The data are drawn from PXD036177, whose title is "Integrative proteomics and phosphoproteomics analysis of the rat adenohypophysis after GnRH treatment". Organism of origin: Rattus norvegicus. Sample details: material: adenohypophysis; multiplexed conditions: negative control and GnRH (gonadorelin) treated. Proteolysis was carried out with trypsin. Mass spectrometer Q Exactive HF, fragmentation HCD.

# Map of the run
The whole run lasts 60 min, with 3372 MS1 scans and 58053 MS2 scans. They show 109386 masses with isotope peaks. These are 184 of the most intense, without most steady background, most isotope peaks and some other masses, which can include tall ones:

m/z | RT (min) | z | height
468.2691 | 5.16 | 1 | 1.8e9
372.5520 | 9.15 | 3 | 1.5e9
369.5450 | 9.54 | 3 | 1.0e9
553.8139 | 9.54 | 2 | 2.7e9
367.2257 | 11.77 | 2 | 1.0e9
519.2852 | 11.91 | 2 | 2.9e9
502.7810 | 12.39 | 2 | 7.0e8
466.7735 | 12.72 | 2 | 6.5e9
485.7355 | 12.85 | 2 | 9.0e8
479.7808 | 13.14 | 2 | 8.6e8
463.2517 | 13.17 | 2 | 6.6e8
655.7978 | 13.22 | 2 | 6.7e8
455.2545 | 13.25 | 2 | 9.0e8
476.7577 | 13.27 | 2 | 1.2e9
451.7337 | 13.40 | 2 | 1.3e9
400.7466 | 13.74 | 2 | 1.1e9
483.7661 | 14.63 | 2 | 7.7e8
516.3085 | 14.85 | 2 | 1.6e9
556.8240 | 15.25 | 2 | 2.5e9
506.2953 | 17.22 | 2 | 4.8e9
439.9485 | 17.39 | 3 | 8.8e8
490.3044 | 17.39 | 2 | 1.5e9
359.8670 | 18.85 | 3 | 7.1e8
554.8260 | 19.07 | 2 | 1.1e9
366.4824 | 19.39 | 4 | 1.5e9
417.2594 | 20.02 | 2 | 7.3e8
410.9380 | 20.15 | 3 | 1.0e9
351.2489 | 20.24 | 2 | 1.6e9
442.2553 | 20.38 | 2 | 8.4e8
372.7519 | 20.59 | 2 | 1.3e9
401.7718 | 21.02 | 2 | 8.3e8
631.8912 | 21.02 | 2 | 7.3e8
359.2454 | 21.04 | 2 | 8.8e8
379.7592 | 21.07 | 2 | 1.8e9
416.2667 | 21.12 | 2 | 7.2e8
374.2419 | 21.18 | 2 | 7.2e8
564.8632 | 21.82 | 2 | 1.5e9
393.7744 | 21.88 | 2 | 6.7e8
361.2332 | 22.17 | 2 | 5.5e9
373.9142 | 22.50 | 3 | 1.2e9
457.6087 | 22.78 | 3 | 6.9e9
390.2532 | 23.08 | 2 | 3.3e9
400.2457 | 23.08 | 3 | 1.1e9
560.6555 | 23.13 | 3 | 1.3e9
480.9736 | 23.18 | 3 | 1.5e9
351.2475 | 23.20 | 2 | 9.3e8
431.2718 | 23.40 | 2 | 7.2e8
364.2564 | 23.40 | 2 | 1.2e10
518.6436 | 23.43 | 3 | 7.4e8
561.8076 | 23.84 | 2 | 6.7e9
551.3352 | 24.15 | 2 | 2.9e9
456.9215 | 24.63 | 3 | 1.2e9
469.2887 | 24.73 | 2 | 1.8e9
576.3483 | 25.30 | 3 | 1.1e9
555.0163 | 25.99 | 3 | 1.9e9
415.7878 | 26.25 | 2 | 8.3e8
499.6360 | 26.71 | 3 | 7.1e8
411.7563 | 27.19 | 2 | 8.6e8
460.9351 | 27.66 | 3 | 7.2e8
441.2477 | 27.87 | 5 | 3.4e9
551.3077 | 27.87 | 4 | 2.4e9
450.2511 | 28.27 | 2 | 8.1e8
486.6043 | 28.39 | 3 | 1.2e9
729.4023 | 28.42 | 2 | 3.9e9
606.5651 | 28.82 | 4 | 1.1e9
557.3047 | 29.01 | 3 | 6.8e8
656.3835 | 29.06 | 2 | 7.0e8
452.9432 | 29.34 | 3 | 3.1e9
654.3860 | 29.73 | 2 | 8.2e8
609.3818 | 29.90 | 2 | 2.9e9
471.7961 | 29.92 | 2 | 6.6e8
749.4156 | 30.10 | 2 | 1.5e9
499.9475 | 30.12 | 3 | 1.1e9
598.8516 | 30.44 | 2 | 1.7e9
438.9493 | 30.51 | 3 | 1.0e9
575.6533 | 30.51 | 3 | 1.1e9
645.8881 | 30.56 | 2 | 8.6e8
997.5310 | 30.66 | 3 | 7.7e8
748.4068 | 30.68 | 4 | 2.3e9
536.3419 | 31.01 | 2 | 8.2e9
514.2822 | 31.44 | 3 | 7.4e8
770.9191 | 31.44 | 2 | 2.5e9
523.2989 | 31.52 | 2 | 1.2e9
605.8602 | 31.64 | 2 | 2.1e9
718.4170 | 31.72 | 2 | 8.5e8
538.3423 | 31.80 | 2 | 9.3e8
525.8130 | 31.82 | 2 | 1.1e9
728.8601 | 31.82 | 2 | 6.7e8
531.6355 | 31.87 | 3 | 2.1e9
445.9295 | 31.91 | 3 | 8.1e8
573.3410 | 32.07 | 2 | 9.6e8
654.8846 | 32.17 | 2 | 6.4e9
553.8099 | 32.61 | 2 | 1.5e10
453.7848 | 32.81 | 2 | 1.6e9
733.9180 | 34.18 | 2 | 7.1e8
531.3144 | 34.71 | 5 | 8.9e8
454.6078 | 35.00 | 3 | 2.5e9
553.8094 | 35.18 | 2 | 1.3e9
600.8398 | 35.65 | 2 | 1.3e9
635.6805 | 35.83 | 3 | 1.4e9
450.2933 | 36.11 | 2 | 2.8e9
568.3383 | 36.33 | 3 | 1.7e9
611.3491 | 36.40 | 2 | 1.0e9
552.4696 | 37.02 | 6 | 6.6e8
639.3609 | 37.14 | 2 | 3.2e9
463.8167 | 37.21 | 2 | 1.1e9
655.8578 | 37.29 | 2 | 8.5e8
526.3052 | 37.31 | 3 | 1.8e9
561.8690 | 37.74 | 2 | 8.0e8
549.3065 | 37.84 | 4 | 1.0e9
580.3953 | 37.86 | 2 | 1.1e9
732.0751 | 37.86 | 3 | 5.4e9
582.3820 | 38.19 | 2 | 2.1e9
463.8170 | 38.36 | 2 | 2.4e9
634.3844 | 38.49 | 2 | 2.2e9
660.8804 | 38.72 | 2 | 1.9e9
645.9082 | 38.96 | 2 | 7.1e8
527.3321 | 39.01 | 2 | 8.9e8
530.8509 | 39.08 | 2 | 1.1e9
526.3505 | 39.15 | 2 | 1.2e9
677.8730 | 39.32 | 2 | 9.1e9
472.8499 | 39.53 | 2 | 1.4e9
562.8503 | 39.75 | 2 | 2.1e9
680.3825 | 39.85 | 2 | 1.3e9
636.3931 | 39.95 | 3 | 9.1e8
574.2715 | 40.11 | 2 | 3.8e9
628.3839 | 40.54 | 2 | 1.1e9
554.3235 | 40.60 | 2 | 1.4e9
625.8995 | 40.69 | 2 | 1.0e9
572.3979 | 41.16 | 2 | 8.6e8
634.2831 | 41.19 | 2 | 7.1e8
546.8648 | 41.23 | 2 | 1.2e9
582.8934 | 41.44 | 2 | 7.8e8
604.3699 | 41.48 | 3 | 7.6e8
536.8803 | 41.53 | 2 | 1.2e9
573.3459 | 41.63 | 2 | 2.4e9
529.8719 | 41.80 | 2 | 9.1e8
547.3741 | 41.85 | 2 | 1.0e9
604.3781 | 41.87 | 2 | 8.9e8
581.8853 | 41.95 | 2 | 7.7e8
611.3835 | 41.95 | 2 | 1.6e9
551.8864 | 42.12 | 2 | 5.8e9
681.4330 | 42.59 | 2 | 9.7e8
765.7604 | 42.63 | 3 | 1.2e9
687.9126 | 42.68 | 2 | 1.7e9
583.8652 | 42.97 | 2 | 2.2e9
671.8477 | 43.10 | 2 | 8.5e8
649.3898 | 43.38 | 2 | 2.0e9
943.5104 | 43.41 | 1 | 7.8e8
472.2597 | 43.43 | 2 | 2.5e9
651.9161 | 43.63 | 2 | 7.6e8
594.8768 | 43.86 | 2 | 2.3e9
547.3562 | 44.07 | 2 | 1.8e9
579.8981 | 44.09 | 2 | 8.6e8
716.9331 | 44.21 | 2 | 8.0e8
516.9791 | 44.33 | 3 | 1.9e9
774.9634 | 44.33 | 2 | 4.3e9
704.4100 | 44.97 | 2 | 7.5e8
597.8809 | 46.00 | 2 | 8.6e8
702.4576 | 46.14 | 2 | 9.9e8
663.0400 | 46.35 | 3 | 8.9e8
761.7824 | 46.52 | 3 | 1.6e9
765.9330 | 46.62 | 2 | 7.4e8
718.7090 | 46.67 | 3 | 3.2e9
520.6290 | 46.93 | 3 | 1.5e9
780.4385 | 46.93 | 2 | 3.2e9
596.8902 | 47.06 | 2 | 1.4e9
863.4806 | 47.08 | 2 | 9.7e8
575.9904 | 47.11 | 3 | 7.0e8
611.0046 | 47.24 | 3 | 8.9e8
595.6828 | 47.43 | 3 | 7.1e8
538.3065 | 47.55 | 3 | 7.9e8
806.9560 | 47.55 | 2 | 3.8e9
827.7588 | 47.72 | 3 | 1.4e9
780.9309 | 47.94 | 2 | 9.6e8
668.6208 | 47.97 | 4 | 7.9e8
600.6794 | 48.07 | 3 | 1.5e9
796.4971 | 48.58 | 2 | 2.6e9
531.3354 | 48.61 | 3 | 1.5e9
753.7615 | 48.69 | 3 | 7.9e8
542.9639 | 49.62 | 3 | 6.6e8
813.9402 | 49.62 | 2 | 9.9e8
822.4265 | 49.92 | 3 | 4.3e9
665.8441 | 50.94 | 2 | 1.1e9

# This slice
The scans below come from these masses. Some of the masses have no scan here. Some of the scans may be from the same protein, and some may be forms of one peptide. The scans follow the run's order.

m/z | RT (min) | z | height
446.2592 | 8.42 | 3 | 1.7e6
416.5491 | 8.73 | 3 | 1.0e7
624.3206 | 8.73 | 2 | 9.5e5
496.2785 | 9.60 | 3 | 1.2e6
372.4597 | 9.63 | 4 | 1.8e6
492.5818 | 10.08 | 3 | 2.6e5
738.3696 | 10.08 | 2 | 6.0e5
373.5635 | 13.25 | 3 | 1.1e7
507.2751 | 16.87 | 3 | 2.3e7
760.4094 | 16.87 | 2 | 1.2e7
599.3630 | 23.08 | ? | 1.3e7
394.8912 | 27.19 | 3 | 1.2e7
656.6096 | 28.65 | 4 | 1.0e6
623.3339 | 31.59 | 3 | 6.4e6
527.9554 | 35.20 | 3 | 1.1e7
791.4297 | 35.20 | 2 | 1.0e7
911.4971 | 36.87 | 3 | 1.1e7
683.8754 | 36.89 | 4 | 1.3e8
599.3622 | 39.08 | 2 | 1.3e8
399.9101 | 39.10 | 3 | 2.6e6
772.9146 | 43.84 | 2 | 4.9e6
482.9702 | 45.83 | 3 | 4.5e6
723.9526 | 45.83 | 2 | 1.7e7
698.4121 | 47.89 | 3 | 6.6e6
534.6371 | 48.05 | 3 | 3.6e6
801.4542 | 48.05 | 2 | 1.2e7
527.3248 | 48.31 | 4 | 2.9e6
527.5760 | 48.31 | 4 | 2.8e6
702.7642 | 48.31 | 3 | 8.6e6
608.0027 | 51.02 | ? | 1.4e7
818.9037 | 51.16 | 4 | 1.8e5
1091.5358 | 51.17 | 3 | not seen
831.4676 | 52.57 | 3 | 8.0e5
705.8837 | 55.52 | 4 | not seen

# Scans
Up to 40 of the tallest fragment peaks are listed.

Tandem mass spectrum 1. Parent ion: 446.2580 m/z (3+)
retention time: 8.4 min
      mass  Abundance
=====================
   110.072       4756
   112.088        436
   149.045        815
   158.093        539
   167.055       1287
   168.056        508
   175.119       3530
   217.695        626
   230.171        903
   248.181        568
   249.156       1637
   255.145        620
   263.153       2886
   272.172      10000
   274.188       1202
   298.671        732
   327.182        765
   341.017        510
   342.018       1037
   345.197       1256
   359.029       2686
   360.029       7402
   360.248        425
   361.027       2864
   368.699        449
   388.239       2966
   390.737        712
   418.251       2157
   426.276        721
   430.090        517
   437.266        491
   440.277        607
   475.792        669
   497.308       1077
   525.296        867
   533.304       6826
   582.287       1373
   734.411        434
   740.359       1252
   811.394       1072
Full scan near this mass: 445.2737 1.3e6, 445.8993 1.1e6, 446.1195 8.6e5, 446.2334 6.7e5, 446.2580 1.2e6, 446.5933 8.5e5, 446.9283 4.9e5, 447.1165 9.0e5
Sequence: [TMT6plex]-RHTVGVADPR (90%)
Source protein: Serine/threonine-protein kinase SIK3 (Sik3, M0RD40)
Interpreted peaks:
mz,ion
110.072,immonium H
112.088,immonium R-NH3
158.093,y1-NH3
175.119,y1
230.171,intact tag
255.145,y2-NH3
272.172,y2
390.737,b5^2+
440.277,b6^2+
475.792,b7^2+
533.304,b8^2+

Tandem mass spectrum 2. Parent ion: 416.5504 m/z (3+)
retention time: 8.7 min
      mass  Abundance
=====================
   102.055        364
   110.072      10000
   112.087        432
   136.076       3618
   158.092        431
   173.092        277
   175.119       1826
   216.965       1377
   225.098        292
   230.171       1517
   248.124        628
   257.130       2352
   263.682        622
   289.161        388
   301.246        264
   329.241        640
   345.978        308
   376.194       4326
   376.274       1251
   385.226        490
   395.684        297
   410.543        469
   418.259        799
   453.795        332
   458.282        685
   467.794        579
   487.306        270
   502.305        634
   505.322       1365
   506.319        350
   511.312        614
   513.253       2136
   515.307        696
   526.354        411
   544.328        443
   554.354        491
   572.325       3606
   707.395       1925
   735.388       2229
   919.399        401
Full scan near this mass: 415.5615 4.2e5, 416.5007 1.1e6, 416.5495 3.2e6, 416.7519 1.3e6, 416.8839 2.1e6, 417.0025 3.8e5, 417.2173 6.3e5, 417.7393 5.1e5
Sequence: [TMT6plex]-VEGGYHSNR (99%)
Source protein: F-box protein 10 (Fbxo10, A0ABK0LMG6)
Interpreted peaks:
mz,ion
102.055,immonium E
110.072,immonium H
112.087,immonium R-NH3
136.076,immonium Y
158.092,y1-NH3
175.119,y1
225.098,HS internal
230.171,intact tag
248.124,y4-H2O^2+
257.130,y4^2+
289.161,y2
301.246,a1
329.241,b1
376.194,y3
395.684,y7^2+
410.543,prec-H2O^3+
458.282,b2
487.306,a3
513.253,y4
515.307,b3
544.328,a4
572.325,b4
707.395,a5
735.388,b5
919.399,y8

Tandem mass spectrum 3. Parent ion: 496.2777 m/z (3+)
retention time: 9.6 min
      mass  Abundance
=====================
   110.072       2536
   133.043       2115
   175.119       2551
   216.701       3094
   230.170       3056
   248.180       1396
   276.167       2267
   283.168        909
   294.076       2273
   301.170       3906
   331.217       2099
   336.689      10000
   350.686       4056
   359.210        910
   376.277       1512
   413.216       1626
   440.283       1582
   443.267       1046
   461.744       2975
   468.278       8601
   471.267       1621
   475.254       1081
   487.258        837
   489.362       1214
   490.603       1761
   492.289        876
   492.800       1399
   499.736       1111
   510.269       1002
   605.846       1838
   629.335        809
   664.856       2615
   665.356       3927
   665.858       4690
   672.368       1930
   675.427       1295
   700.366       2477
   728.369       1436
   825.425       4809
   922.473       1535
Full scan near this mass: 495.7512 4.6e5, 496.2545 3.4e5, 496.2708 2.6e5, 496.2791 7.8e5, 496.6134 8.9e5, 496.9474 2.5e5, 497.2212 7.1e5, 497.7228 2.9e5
Sequence: [TMT6plex]-ERHC[Carbamidomethyl]GELK[TMT6plex] (90%)
Source protein: Tumor protein D54 (Tpd52l2, Q6PCT3)
Interpreted peaks:
mz,ion
110.072,immonium H
133.043,immonium C(cam)
230.170,intact tag
331.217,a1
359.210,b1
376.277,y1
489.362,y2
490.603,prec-NH3^3+
499.736,b6^2+
675.427,y4

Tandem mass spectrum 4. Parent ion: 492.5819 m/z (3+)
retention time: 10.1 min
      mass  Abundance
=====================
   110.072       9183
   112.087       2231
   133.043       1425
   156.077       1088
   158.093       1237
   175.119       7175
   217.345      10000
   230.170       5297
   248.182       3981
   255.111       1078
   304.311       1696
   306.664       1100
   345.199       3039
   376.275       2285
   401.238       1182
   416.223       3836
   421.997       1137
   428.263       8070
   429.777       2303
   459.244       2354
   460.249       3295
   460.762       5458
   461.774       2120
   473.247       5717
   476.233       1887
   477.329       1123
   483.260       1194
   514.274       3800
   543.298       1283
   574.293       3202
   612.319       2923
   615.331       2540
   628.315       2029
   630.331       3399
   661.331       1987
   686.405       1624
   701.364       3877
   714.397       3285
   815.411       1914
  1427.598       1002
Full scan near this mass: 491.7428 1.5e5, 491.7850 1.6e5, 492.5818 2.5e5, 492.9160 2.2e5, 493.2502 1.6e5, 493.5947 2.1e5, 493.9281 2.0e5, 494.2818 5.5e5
Sequence: [TMT6plex]-DPTSANSTGPSGR (99%)
Source protein: G protein-regulated inducer of neurite outgrowth 1 (Gprin1, A0A8I6AJM0)
Interpreted peaks:
mz,ion
112.087,immonium R-NH3
158.093,y1-NH3
175.119,y1
230.170,intact tag
345.199,b1
416.223,y4
473.247,y5
543.298,b3
574.293,y6
612.319,b4-H2O
630.331,b4
661.331,y7
701.364,b5
815.411,b6

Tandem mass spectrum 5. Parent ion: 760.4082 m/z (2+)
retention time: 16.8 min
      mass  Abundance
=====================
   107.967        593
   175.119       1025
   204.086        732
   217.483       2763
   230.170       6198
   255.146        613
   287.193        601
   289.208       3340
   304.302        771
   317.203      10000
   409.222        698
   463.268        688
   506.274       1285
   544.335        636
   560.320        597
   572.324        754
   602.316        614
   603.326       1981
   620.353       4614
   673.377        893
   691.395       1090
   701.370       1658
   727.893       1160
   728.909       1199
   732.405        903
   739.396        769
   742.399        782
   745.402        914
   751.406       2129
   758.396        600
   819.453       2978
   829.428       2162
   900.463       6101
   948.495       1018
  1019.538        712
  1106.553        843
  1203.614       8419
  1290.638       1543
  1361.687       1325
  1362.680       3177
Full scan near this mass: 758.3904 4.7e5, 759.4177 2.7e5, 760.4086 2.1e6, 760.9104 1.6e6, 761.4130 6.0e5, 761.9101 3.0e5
Sequence: [TMT6plex]-SPSAEGAAPPPGPR (99%)
Source protein: G protein-regulated inducer of neurite outgrowth 1 (Gprin1, A0A8I6AJM0)
Interpreted peaks:
mz,ion
175.119,y1
230.170,intact tag
255.146,y2-NH3
289.208,a1
317.203,b1
409.222,y4-NH3
506.274,y5-NH3
544.335,a4
572.324,b4
602.316,y13^2+
603.326,y6-NH3
620.353,y6
673.377,a5
691.395,y7
701.370,b5
745.402,y8-NH3
751.406,prec-H2O^2+
758.396,b6
819.453,y9
829.428,b7
900.463,b8
948.495,y10
1019.538,y11
1106.553,y12
1203.614,y13

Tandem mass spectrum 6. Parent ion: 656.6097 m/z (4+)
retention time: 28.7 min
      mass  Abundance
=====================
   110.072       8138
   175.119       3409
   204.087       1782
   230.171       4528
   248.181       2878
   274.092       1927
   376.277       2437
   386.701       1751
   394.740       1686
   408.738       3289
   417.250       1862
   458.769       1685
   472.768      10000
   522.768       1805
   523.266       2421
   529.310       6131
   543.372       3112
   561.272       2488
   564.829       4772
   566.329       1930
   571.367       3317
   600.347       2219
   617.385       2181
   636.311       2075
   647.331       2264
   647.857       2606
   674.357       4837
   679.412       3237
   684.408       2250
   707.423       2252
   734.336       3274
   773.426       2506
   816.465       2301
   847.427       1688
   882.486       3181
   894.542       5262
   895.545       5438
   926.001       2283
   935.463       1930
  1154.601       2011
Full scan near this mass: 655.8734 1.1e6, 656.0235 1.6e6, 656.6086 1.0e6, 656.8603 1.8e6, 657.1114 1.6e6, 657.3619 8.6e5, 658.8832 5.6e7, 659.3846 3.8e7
Sequence: [TMT6plex]-N[Deamidated]SELVSPVK[TMT6plex]PEHLSSGQAER (85%)
Source protein: G protein-regulated inducer of neurite outgrowth 1 (Gprin1, A0A8I6AJM0)
Interpreted peaks:
mz,ion
110.072,immonium H
175.119,y1
230.171,intact tag
561.272,b3
674.357,b4
707.423,b9^2+
773.426,b5
847.427,y8
882.486,y14^2+
926.001,y15^2+

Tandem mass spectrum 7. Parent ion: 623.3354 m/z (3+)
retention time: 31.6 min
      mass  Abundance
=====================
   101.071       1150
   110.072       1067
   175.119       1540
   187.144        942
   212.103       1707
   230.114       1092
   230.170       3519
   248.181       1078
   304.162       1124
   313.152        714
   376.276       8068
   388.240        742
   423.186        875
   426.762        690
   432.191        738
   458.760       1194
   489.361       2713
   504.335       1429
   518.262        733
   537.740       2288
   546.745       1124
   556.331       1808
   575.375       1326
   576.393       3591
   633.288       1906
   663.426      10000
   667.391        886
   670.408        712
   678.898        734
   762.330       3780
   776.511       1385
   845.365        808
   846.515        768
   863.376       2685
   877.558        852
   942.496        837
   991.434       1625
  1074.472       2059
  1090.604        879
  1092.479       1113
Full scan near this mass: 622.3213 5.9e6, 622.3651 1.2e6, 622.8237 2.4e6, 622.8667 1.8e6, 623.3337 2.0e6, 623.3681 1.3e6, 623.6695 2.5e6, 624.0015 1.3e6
Sequence: [TMT6plex]-C[Carbamidomethyl]QDETQTISSLK[TMT6plex] (99%)
Source protein: Epidermal growth factor receptor substrate 15-like 1 (Eps15l1, A0A8I6A726)
Interpreted peaks:
mz,ion
101.071,immonium Q
212.103,TQ-H2O internal
230.114,TQ internal
230.170,intact tag
376.276,y1
489.361,y2
518.262,b2
576.393,y3
633.288,b3
663.426,y4
762.330,b4
776.511,y5
845.365,b5-H2O
863.376,b5
877.558,y6
991.434,b6
1074.472,b7-H2O
1092.479,b7

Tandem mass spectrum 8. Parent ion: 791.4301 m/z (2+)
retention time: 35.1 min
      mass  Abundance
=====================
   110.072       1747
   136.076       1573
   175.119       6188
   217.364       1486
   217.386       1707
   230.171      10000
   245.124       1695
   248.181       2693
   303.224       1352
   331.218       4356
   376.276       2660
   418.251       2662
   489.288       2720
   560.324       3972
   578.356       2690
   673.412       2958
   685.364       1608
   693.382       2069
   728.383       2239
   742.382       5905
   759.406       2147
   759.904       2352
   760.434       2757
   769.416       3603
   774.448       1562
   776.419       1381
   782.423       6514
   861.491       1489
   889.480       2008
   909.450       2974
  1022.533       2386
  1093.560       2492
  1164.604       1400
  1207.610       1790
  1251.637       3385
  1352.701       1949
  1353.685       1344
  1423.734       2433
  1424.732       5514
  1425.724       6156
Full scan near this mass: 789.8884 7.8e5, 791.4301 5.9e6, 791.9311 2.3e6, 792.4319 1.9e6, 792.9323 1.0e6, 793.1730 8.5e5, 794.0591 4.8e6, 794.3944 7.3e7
Sequence: [TMT6plex]-TSAALSTMGSAISR (99%)
Source protein: Tumor protein D54 (Tpd52l2, Q6PCT3)
Interpreted peaks:
mz,ion
175.119,y1
230.171,intact tag
245.124,y2-NH3
303.224,a1
331.218,b1
418.251,b2
489.288,b3
560.324,b4
673.412,b5
760.434,b6
782.423,prec-H2O^2+
861.491,b7
909.450,y9
1022.533,y10
1093.560,y11
1164.604,y12
1207.610,b11
1251.637,y13

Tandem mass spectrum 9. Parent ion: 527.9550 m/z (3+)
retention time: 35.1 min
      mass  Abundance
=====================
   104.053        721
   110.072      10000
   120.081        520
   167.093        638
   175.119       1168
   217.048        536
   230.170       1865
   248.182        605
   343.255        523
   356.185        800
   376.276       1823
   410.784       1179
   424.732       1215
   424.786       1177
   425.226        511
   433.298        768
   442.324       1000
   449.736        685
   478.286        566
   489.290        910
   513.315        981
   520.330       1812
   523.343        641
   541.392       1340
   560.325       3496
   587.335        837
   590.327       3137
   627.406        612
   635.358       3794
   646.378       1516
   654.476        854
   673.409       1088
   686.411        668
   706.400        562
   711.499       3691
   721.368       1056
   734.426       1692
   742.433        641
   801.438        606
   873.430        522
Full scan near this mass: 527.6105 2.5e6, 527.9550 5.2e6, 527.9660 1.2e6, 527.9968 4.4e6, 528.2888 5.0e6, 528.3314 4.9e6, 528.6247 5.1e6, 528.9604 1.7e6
Same neutral mass as scan 8, at another charge and at about the same time. Shared peaks include scan 8's b3, b4, b5 and y1.
Sequence: [TMT6plex]-TSAALSTMGSAISR (90%)
Source protein: Tumor protein D54 (Tpd52l2, Q6PCT3)
Interpreted peaks:
mz,ion
104.053,immonium M
175.119,y1
230.170,intact tag
489.290,b3
560.325,b4
590.327,y6
673.409,b5
721.368,y7
742.433,b6-H2O

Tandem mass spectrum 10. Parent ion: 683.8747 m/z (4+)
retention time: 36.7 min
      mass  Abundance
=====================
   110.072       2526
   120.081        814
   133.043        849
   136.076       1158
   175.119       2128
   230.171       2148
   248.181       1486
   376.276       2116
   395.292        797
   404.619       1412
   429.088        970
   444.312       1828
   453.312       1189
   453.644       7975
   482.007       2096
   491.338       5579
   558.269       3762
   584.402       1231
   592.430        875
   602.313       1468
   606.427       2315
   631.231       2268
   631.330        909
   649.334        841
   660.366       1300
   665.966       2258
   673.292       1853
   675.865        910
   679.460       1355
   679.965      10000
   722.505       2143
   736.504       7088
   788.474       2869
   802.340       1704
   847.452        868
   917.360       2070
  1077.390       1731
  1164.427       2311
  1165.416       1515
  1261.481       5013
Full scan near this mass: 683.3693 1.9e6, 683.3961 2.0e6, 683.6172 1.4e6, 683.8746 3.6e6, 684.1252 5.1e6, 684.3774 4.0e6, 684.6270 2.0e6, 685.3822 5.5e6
Sequence: [TMT6plex]-K[TMT6plex]K[TMT6plex]PGIFIPSC[Carbamidomethyl]DEDGYYR (99%)
Source protein: SPARC/osteonectin, cwcv and kazal like domains proteoglycan 2 (Spock2, A0ABK0M3A9)
Interpreted peaks:
mz,ion
120.081,immonium F
133.043,immonium C(cam)
136.076,immonium Y
175.119,y1
230.171,intact tag
404.619,b5^3+
453.644,b6^3+
491.338,b7^3+
558.269,y4
606.427,b5^2+
673.292,y5
679.965,b6^2+
736.504,b7^2+
802.340,y6
917.360,y7
1077.390,y8
1164.427,y9
1261.481,y10

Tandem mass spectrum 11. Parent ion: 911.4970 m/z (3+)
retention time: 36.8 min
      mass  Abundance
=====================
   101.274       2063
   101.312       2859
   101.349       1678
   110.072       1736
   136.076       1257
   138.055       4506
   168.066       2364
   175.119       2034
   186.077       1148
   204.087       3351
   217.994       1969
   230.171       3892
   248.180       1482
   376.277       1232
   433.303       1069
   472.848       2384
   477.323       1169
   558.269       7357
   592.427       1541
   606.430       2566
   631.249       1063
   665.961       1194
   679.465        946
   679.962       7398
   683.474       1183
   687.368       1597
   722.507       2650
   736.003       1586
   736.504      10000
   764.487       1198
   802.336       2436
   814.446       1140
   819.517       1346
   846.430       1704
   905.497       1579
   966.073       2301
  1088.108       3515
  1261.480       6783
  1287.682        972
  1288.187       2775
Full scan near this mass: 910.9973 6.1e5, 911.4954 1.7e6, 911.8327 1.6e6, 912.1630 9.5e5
The same neutral mass as scan 10, in a different charge state and at about the same time. Recurring here: scan 10's b5^2+, b6^2+, b7^2+, y1, y4, y6 and y10.
Sequence: [TMT6plex]-K[TMT6plex]K[TMT6plex]PGIFIPSC[Carbamidomethyl]DEDGYYR (90%)
Source protein: SPARC/osteonectin, cwcv and kazal like domains proteoglycan 2 (Spock2, A0ABK0M3A9)
Interpreted peaks:
mz,ion
136.076,immonium Y
175.119,y1
230.171,intact tag
472.848,b2^2+
558.269,y4
606.430,b5^2+
631.249,y10^2+
679.962,b6^2+
736.504,b7^2+
802.336,y6
905.497,prec-H2O^3+
966.073,b11^2+
1088.108,b13^2+
1261.480,y10

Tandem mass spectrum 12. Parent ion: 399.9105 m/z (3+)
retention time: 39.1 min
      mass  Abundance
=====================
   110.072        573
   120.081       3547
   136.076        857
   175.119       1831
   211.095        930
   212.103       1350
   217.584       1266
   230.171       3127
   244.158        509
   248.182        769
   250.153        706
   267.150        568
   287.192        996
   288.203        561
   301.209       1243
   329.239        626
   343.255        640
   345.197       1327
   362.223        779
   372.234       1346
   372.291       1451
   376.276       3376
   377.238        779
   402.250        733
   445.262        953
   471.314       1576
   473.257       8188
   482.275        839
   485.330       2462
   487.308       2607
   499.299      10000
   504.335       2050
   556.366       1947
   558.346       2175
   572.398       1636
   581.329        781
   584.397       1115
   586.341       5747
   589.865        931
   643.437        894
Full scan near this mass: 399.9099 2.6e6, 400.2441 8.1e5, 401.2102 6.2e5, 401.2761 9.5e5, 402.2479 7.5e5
Sequence: [TMT6plex]-DQLLPNLR (99%)
Source protein: Pterin-4-alpha-carbinolamine dehydratase (Pcbd1, P61459)
Interpreted peaks:
mz,ion
175.119,y1
212.103,PN internal
230.171,intact tag
250.153,y4^2+
288.203,y2
345.197,b1
402.250,y3
445.262,a2
473.257,b2
482.275,y4-NH3
499.299,y4
558.346,a3
586.341,b3

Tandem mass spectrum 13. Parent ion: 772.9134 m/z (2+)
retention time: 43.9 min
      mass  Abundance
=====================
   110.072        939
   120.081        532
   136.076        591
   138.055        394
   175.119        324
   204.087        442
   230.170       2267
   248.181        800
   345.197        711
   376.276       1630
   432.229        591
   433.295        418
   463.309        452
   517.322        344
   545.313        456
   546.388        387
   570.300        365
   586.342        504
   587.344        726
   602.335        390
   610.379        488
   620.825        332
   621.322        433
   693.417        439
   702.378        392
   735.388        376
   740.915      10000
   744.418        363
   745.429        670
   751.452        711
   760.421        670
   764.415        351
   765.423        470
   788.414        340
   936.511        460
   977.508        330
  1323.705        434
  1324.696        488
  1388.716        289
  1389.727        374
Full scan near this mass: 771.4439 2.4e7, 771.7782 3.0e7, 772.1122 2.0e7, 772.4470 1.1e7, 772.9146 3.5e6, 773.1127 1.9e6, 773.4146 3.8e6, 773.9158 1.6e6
Sequence: [TMT6plex]-DSIGWM[Oxidation]FSK[TMT6plex] (99%)
Source protein: SPARC/osteonectin, cwcv and kazal like domains proteoglycan 2 (Spock2, A0ABK0M3A9)
Interpreted peaks:
mz,ion
120.081,immonium F
230.170,intact tag
345.197,b1
376.276,y1
432.229,b2
463.309,y2
517.322,a3
545.313,b3
602.335,b4
610.379,y3
693.417,y4-CH4SO
740.915,prec-CH4SO^2+
760.421,a5
788.414,b5
936.511,y6-CH4SO

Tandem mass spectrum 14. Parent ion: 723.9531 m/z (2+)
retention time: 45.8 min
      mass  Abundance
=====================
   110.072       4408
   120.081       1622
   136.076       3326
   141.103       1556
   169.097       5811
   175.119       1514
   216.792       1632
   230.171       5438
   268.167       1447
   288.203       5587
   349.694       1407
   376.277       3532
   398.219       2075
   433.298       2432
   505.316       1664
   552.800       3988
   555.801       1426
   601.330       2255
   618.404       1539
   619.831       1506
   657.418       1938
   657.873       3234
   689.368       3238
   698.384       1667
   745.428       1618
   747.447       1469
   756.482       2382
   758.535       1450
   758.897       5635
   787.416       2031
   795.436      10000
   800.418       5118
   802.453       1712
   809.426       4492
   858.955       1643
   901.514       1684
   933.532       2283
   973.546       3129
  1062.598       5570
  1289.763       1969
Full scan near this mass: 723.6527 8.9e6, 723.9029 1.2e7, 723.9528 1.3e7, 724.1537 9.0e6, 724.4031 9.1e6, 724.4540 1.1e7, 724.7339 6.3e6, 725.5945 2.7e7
Sequence: [TMT6plex]-SGLSDIVLGK[TMT6plex] (90%)
Source protein: Epidermal growth factor receptor substrate 15-like 1 (Eps15l1, A0A8I6A726)
Interpreted peaks:
mz,ion
230.171,intact tag
376.277,y1
433.298,y2
689.368,b5
758.535,y5
802.453,b6
901.514,b7
Another precursor seems to contribute: [TMT6plex]-SDSLILDHQWELEK[TMT6plex] (3+, m/z 724.40): y2 505.316, y3 618.404, b5 745.428, y4 747.447, y5 933.532, b7 973.546

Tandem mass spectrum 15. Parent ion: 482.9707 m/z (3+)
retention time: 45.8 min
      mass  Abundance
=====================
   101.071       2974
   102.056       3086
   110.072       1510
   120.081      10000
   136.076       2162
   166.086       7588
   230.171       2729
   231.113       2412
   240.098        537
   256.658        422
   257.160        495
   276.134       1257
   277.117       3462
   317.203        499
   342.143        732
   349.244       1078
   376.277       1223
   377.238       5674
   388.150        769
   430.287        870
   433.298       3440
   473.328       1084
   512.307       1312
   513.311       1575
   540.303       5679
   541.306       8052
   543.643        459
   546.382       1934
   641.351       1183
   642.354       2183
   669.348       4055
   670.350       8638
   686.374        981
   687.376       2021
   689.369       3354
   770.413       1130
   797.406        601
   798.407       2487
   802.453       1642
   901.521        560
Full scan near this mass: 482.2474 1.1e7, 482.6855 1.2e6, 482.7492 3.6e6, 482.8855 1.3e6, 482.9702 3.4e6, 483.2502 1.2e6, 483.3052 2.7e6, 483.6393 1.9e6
Same neutral mass as scan 14, in a different charge state and at about the same time. The peaks in common include that scan's b5, b6, b7, y1 and y2.
Sequence: [TMT6plex]-SGLSDIVLGK[TMT6plex] (90%)
Source protein: Epidermal growth factor receptor substrate 15-like 1 (Eps15l1, A0A8I6A726)
Interpreted peaks:
mz,ion
230.171,intact tag
317.203,b1
376.277,y1
433.298,y2
546.382,y3
689.369,b5
802.453,b6
901.521,b7

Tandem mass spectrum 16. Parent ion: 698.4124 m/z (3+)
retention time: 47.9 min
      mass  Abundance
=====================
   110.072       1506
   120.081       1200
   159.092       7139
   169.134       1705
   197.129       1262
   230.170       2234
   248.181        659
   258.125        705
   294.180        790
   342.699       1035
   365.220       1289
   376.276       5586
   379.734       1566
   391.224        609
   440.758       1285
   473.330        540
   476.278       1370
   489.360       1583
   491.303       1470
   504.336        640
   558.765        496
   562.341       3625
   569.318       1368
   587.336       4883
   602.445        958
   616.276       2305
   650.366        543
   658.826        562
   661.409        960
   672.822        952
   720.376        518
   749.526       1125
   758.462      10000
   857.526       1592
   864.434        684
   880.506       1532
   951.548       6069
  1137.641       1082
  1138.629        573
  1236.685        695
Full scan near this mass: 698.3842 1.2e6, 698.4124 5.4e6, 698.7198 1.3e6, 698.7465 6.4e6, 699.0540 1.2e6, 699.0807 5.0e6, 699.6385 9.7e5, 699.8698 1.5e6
Sequence: [TMT6plex]-QTQPPVAWVVPVADK[TMT6plex] (99%)
Source protein: Epidermal growth factor receptor substrate 15-like 1 (Eps15l1, A0A8I6A726)
Interpreted peaks:
mz,ion
159.092,immonium W
169.134,PV-CO internal
197.129,PV internal
230.170,intact tag
258.125,AW internal
294.180,PPV internal
365.220,PPVA internal
376.276,y1
379.734,y5^2+
491.303,y2
562.341,y3
587.336,b3
650.366,PPVAWV internal
661.409,y4
758.462,y5
857.526,y6
880.506,b6
951.548,b7
1236.685,b9

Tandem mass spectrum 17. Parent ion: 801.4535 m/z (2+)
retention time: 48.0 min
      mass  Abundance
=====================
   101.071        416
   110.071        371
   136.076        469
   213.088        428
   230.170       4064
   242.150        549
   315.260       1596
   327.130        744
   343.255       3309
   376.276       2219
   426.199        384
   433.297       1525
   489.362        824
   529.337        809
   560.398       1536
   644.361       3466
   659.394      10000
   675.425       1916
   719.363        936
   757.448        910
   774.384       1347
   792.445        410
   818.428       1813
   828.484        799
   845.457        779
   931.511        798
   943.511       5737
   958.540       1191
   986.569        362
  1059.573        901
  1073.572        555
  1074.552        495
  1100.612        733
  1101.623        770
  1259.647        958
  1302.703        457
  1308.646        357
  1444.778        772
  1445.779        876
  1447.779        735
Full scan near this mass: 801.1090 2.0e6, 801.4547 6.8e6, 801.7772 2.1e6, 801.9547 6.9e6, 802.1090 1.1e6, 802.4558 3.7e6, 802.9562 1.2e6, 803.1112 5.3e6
Sequence: [TMT6plex]-IWDLADPEGK[TMT6plex] (99%)
Source protein: Epidermal growth factor receptor substrate 15-like 1 (Eps15l1, A0A8I6A726)
Interpreted peaks:
mz,ion
213.088,DP internal
230.170,intact tag
315.260,a1
343.255,b1
376.276,y1
433.297,y2
529.337,b2
644.361,b3
659.394,y4
757.448,b4
792.445,prec-H2O^2+
828.484,b5
845.457,y6
943.511,b6
958.540,y7
1073.572,y8
1259.647,y9

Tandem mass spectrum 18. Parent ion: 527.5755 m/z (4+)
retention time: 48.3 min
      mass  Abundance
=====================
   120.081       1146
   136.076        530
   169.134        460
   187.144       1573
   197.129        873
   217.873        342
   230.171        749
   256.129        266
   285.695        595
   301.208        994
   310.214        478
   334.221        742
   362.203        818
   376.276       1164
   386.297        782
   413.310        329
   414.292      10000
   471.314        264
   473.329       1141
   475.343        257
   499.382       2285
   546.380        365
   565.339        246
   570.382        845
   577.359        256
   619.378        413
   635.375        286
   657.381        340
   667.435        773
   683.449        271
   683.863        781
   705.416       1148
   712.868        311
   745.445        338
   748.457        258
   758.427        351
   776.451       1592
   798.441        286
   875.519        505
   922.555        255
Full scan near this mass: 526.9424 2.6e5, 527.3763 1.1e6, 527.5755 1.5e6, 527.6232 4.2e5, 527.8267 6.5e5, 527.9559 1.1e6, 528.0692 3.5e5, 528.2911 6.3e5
Sequence: [TMT6plex]-TVFAGAVPVLPASPPPK[TMT6plex] at M+1 (99%)
Source protein: Epidermal growth factor receptor substrate 15-like 1 (Eps15l1, A0A8I6A726)
Interpreted peaks:
mz,ion
120.081,immonium F
230.171,intact tag
256.129,PAS internal
285.695,y3^2+
310.214,PVL internal
334.221,y4^2+
376.276,y1
473.329,y2
565.339,PVLPAS internal
570.382,y3
577.359,b3
667.435,y4
705.416,b5
748.457,a6
776.451,b6
875.519,b7
922.555,y7

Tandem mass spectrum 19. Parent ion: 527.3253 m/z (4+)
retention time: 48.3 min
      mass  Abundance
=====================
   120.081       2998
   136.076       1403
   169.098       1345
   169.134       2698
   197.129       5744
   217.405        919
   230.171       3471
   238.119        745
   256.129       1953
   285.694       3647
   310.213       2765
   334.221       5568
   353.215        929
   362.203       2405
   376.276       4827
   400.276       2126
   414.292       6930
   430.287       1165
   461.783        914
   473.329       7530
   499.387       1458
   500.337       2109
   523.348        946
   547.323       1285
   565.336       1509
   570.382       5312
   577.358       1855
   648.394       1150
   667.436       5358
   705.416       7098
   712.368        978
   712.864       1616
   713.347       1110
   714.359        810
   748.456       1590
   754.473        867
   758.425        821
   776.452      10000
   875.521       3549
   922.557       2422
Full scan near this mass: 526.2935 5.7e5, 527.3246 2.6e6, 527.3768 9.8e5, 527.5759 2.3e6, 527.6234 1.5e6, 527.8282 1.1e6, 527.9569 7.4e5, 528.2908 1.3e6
Sequence: [TMT6plex]-TVFAGAVPVLPASPPPK[TMT6plex] (99%)
Source protein: Epidermal growth factor receptor substrate 15-like 1 (Eps15l1, A0A8I6A726)
Interpreted peaks:
mz,ion
120.081,immonium F
169.098,PA internal
169.134,VP-CO internal
197.129,VP internal
230.171,intact tag
238.119,PAS-H2O internal
256.129,PAS internal
285.694,y3^2+
310.213,PVL internal
334.221,y4^2+
376.276,y1
430.287,b2
461.783,y7^2+
473.329,y2
565.336,PVLPAS internal
570.382,y3
577.358,b3
648.394,b4
667.436,y4
705.416,b5
748.456,a6
754.473,y5
776.452,b6
875.521,b7
922.557,y7

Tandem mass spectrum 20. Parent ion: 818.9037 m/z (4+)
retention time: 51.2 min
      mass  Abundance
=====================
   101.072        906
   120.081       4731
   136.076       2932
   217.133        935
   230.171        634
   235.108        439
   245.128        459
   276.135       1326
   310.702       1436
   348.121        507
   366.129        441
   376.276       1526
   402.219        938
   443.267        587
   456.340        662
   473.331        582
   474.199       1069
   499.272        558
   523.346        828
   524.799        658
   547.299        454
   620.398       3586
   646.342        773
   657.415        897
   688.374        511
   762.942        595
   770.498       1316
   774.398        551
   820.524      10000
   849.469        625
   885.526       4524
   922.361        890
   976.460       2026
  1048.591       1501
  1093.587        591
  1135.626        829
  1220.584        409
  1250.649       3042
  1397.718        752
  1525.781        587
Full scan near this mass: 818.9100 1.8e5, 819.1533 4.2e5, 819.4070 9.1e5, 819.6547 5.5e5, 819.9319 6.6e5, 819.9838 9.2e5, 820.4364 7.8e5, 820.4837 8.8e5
Sequence: [TMT6plex]-GDPFQSDPFSEQQTAVTDPFGGDPFK[TMT6plex] (90%)
Source protein: Epidermal growth factor receptor substrate 15-like 1 (Eps15l1, A0A8I6A726)
Interpreted peaks:
mz,ion
101.072,immonium Q
120.081,immonium F
230.171,intact tag
310.702,y3^2+
376.276,y1
402.219,b2
474.199,PFGGD internal
499.272,b3
523.346,y2
547.299,y8^2+
620.398,y3
646.342,b4
774.398,b5
849.469,y6
976.460,b7
1093.587,y8
1220.584,b9

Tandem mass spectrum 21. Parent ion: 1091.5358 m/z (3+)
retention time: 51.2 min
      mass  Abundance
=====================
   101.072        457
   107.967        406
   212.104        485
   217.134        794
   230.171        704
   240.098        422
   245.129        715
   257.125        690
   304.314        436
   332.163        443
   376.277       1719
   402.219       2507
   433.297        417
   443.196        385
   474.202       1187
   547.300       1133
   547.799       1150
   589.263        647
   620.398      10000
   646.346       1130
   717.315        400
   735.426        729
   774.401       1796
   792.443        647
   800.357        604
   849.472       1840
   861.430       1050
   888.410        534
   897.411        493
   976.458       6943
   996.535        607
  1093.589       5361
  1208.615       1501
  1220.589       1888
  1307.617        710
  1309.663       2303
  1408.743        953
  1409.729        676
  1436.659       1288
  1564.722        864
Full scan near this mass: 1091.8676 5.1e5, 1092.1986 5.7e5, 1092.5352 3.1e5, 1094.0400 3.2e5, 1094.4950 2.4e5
Same neutral mass as scan 20, at another charge and at about the same time. Shared peaks include scan 20's b5, b7, b9, y1, y3, y6, y8 and y8^2+.
Sequence: [TMT6plex]-GDPFQSDPFSEQQTAVTDPFGGDPFK[TMT6plex] (99%)
Source protein: Epidermal growth factor receptor substrate 15-like 1 (Eps15l1, A0A8I6A726)
Interpreted peaks:
mz,ion
101.072,immonium Q
217.134,PF-CO internal
230.171,intact tag
245.129,PF internal
257.125,QQ internal
332.163,PFS internal
376.277,y1
402.219,b2
474.202,PFGGD internal
547.300,y8^2+
547.799,y8^2+ M+1
589.263,PFSEQ internal
620.398,y3
646.346,b4
735.426,y4
774.401,b5
792.443,y5
849.472,y6
861.430,b6
976.458,b7
996.535,y7
1093.589,y8
1208.615,y9
1220.589,b9
1307.617,b10
1309.663,y10
1408.743,y11
1436.659,b11
1564.722,b12

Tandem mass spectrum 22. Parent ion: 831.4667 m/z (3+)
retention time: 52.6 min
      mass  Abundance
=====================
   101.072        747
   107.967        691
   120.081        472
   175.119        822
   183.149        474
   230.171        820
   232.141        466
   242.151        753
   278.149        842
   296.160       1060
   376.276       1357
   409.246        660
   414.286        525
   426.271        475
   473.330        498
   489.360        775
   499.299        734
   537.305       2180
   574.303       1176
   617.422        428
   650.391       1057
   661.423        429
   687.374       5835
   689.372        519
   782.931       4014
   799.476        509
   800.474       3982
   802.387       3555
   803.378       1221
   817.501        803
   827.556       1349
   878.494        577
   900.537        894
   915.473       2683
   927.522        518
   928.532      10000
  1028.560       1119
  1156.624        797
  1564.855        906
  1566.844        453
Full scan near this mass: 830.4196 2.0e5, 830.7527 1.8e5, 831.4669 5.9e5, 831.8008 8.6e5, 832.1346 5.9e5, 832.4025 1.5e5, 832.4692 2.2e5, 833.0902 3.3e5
Sequence: [TMT6plex]-EQSLLQPPTLQLLN[Deamidated]GMGPLGR (99%)
Source protein: Serine/threonine-protein kinase SIK3 (Sik3, M0RD40)
Interpreted peaks:
mz,ion
101.072,immonium Q
175.119,y1
230.171,intact tag
232.141,y2
242.151,LQ internal
278.149,PPT-H2O internal
296.160,PPT internal
409.246,PPTL internal
499.299,y5
537.305,PPTLQ internal
574.303,b3
650.391,PPTLQL internal
782.931,y15^2+
800.474,b5
802.387,y8
900.537,a6
915.473,y9
928.532,b6
1028.560,y10
1156.624,y11
1564.855,y15

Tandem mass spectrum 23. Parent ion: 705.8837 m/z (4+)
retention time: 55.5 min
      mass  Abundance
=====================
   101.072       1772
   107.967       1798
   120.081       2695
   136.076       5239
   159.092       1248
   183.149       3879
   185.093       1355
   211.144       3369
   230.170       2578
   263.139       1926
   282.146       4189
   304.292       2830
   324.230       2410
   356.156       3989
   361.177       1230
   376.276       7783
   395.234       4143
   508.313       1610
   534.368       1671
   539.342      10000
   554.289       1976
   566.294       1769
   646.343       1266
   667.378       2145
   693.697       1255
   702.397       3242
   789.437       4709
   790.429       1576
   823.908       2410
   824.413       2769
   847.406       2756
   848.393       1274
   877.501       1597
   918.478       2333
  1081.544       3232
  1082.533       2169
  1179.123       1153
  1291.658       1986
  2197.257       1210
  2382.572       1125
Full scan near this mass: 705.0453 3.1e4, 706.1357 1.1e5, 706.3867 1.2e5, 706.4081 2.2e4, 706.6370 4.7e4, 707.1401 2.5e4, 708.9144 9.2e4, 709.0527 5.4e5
Sequence: [Acetyl]-AAPLLPLSQQIPSGNPLYESYYK[TMT6plex] (99%)
Source protein: Epidermal growth factor receptor substrate 15-like 1 (Eps15l1, A0A8I6A726)
Interpreted peaks:
mz,ion
101.072,immonium Q
136.076,immonium Y
183.149,PL-CO internal
185.093,b2
211.144,PL internal
230.170,intact tag
282.146,b3
324.230,PLL internal
356.156,PSGN internal
376.276,y1
395.234,b4
508.313,b5
534.368,PLLPL internal
539.342,y2
566.294,PSGNPL internal
646.343,y8^2+
667.378,PLSQQI internal
702.397,y3
789.437,y4
823.908,y12^2+
824.413,y12^2+ M+1
918.478,y5
1081.544,y6

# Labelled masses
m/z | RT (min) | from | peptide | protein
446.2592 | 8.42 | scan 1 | [TMT6plex]-RHTVGVADPR | Sik3
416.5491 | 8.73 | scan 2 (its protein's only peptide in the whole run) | [TMT6plex]-VEGGYHSNR | Fbxo10 (rests on one peptide)
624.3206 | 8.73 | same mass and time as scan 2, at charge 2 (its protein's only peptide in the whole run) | [TMT6plex]-VEGGYHSNR | Fbxo10 (rests on one peptide)
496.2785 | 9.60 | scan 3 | [TMT6plex]-ERHC[Carbamidomethyl]GELK[TMT6plex] | Tpd52l2
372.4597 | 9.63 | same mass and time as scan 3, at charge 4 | [TMT6plex]-ERHC[Carbamidomethyl]GELK[TMT6plex] | Tpd52l2
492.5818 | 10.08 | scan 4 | [TMT6plex]-DPTSANSTGPSGR | Gprin1
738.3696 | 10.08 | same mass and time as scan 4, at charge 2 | [TMT6plex]-DPTSANSTGPSGR | Gprin1
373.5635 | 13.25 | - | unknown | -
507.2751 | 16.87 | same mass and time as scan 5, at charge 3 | [TMT6plex]-SPSAEGAAPPPGPR | Gprin1
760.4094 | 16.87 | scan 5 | [TMT6plex]-SPSAEGAAPPPGPR | Gprin1
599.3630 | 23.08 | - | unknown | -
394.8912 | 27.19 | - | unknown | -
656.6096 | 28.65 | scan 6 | [TMT6plex]-N[Deamidated]SELVSPVK[TMT6plex]PEHLSSGQAER | Gprin1
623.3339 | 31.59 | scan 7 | [TMT6plex]-C[Carbamidomethyl]QDETQTISSLK[TMT6plex] | Eps15l1
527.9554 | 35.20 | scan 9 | [TMT6plex]-TSAALSTMGSAISR | Tpd52l2
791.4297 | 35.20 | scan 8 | [TMT6plex]-TSAALSTMGSAISR | Tpd52l2
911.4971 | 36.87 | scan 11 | [TMT6plex]-K[TMT6plex]K[TMT6plex]PGIFIPSC[Carbamidomethyl]DEDGYYR | Spock2
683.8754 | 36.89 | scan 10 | [TMT6plex]-K[TMT6plex]K[TMT6plex]PGIFIPSC[Carbamidomethyl]DEDGYYR | Spock2
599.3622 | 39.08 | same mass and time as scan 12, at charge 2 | [TMT6plex]-DQLLPNLR | Pcbd1
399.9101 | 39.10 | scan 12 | [TMT6plex]-DQLLPNLR | Pcbd1
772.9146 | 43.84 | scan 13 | [TMT6plex]-DSIGWM[Oxidation]FSK[TMT6plex] | Spock2
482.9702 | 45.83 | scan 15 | [TMT6plex]-SGLSDIVLGK[TMT6plex] | Eps15l1
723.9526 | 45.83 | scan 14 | [TMT6plex]-SGLSDIVLGK[TMT6plex] | Eps15l1
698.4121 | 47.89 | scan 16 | [TMT6plex]-QTQPPVAWVVPVADK[TMT6plex] | Eps15l1
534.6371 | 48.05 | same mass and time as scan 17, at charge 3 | [TMT6plex]-IWDLADPEGK[TMT6plex] | Eps15l1
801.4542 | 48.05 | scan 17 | [TMT6plex]-IWDLADPEGK[TMT6plex] | Eps15l1
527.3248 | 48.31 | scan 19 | [TMT6plex]-TVFAGAVPVLPASPPPK[TMT6plex] | Eps15l1
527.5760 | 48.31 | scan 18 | [TMT6plex]-TVFAGAVPVLPASPPPK[TMT6plex] at M+1 | Eps15l1
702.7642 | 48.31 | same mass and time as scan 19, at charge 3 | [TMT6plex]-TVFAGAVPVLPASPPPK[TMT6plex] | Eps15l1
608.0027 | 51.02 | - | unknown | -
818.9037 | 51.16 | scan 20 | [TMT6plex]-GDPFQSDPFSEQQTAVTDPFGGDPFK[TMT6plex] | Eps15l1
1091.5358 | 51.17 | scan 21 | [TMT6plex]-GDPFQSDPFSEQQTAVTDPFGGDPFK[TMT6plex] | Eps15l1
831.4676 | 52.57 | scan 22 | [TMT6plex]-EQSLLQPPTLQLLN[Deamidated]GMGPLGR | Sik3
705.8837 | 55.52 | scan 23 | [Acetyl]-AAPLLPLSQQIPSGNPLYESYYK[TMT6plex] | Eps15l1

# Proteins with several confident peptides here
- Scans 1 and 22: 2 peptides of Serine/threonine-protein kinase SIK3 (Sik3, M0RD40). These scans cover residues 467-476 and 528-548 of its 1369 residues.
- Scans 3, 8 and 9: 2 peptides of Tumor protein D54 (Tpd52l2, Q6PCT3). These scans cover residues 71-78 and 140-153 of its 220 residues.
- Scans 4, 5 and 6: 3 peptides of G protein-regulated inducer of neurite outgrowth 1 (Gprin1, A0A8I6AJM0). These scans cover residues 330-342, 350-369 and 675-688 of its 914 residues.
- Scans 7, 14, 15, 16, 17, 18, 19, 20, 21 and 23: 7 peptides of Epidermal growth factor receptor substrate 15-like 1 (Eps15l1, A0A8I6A726). These scans cover residues 2-24, 46-65, 217-233, 262-276, 470-481 and 639-664 of its 925 residues.
- Scans 10, 11 and 13: 2 peptides of SPARC/osteonectin, cwcv and kazal like domains proteoglycan 2 (Spock2, A0ABK0M3A9). These scans cover residues 247-255 and 327-343 of its 464 residues.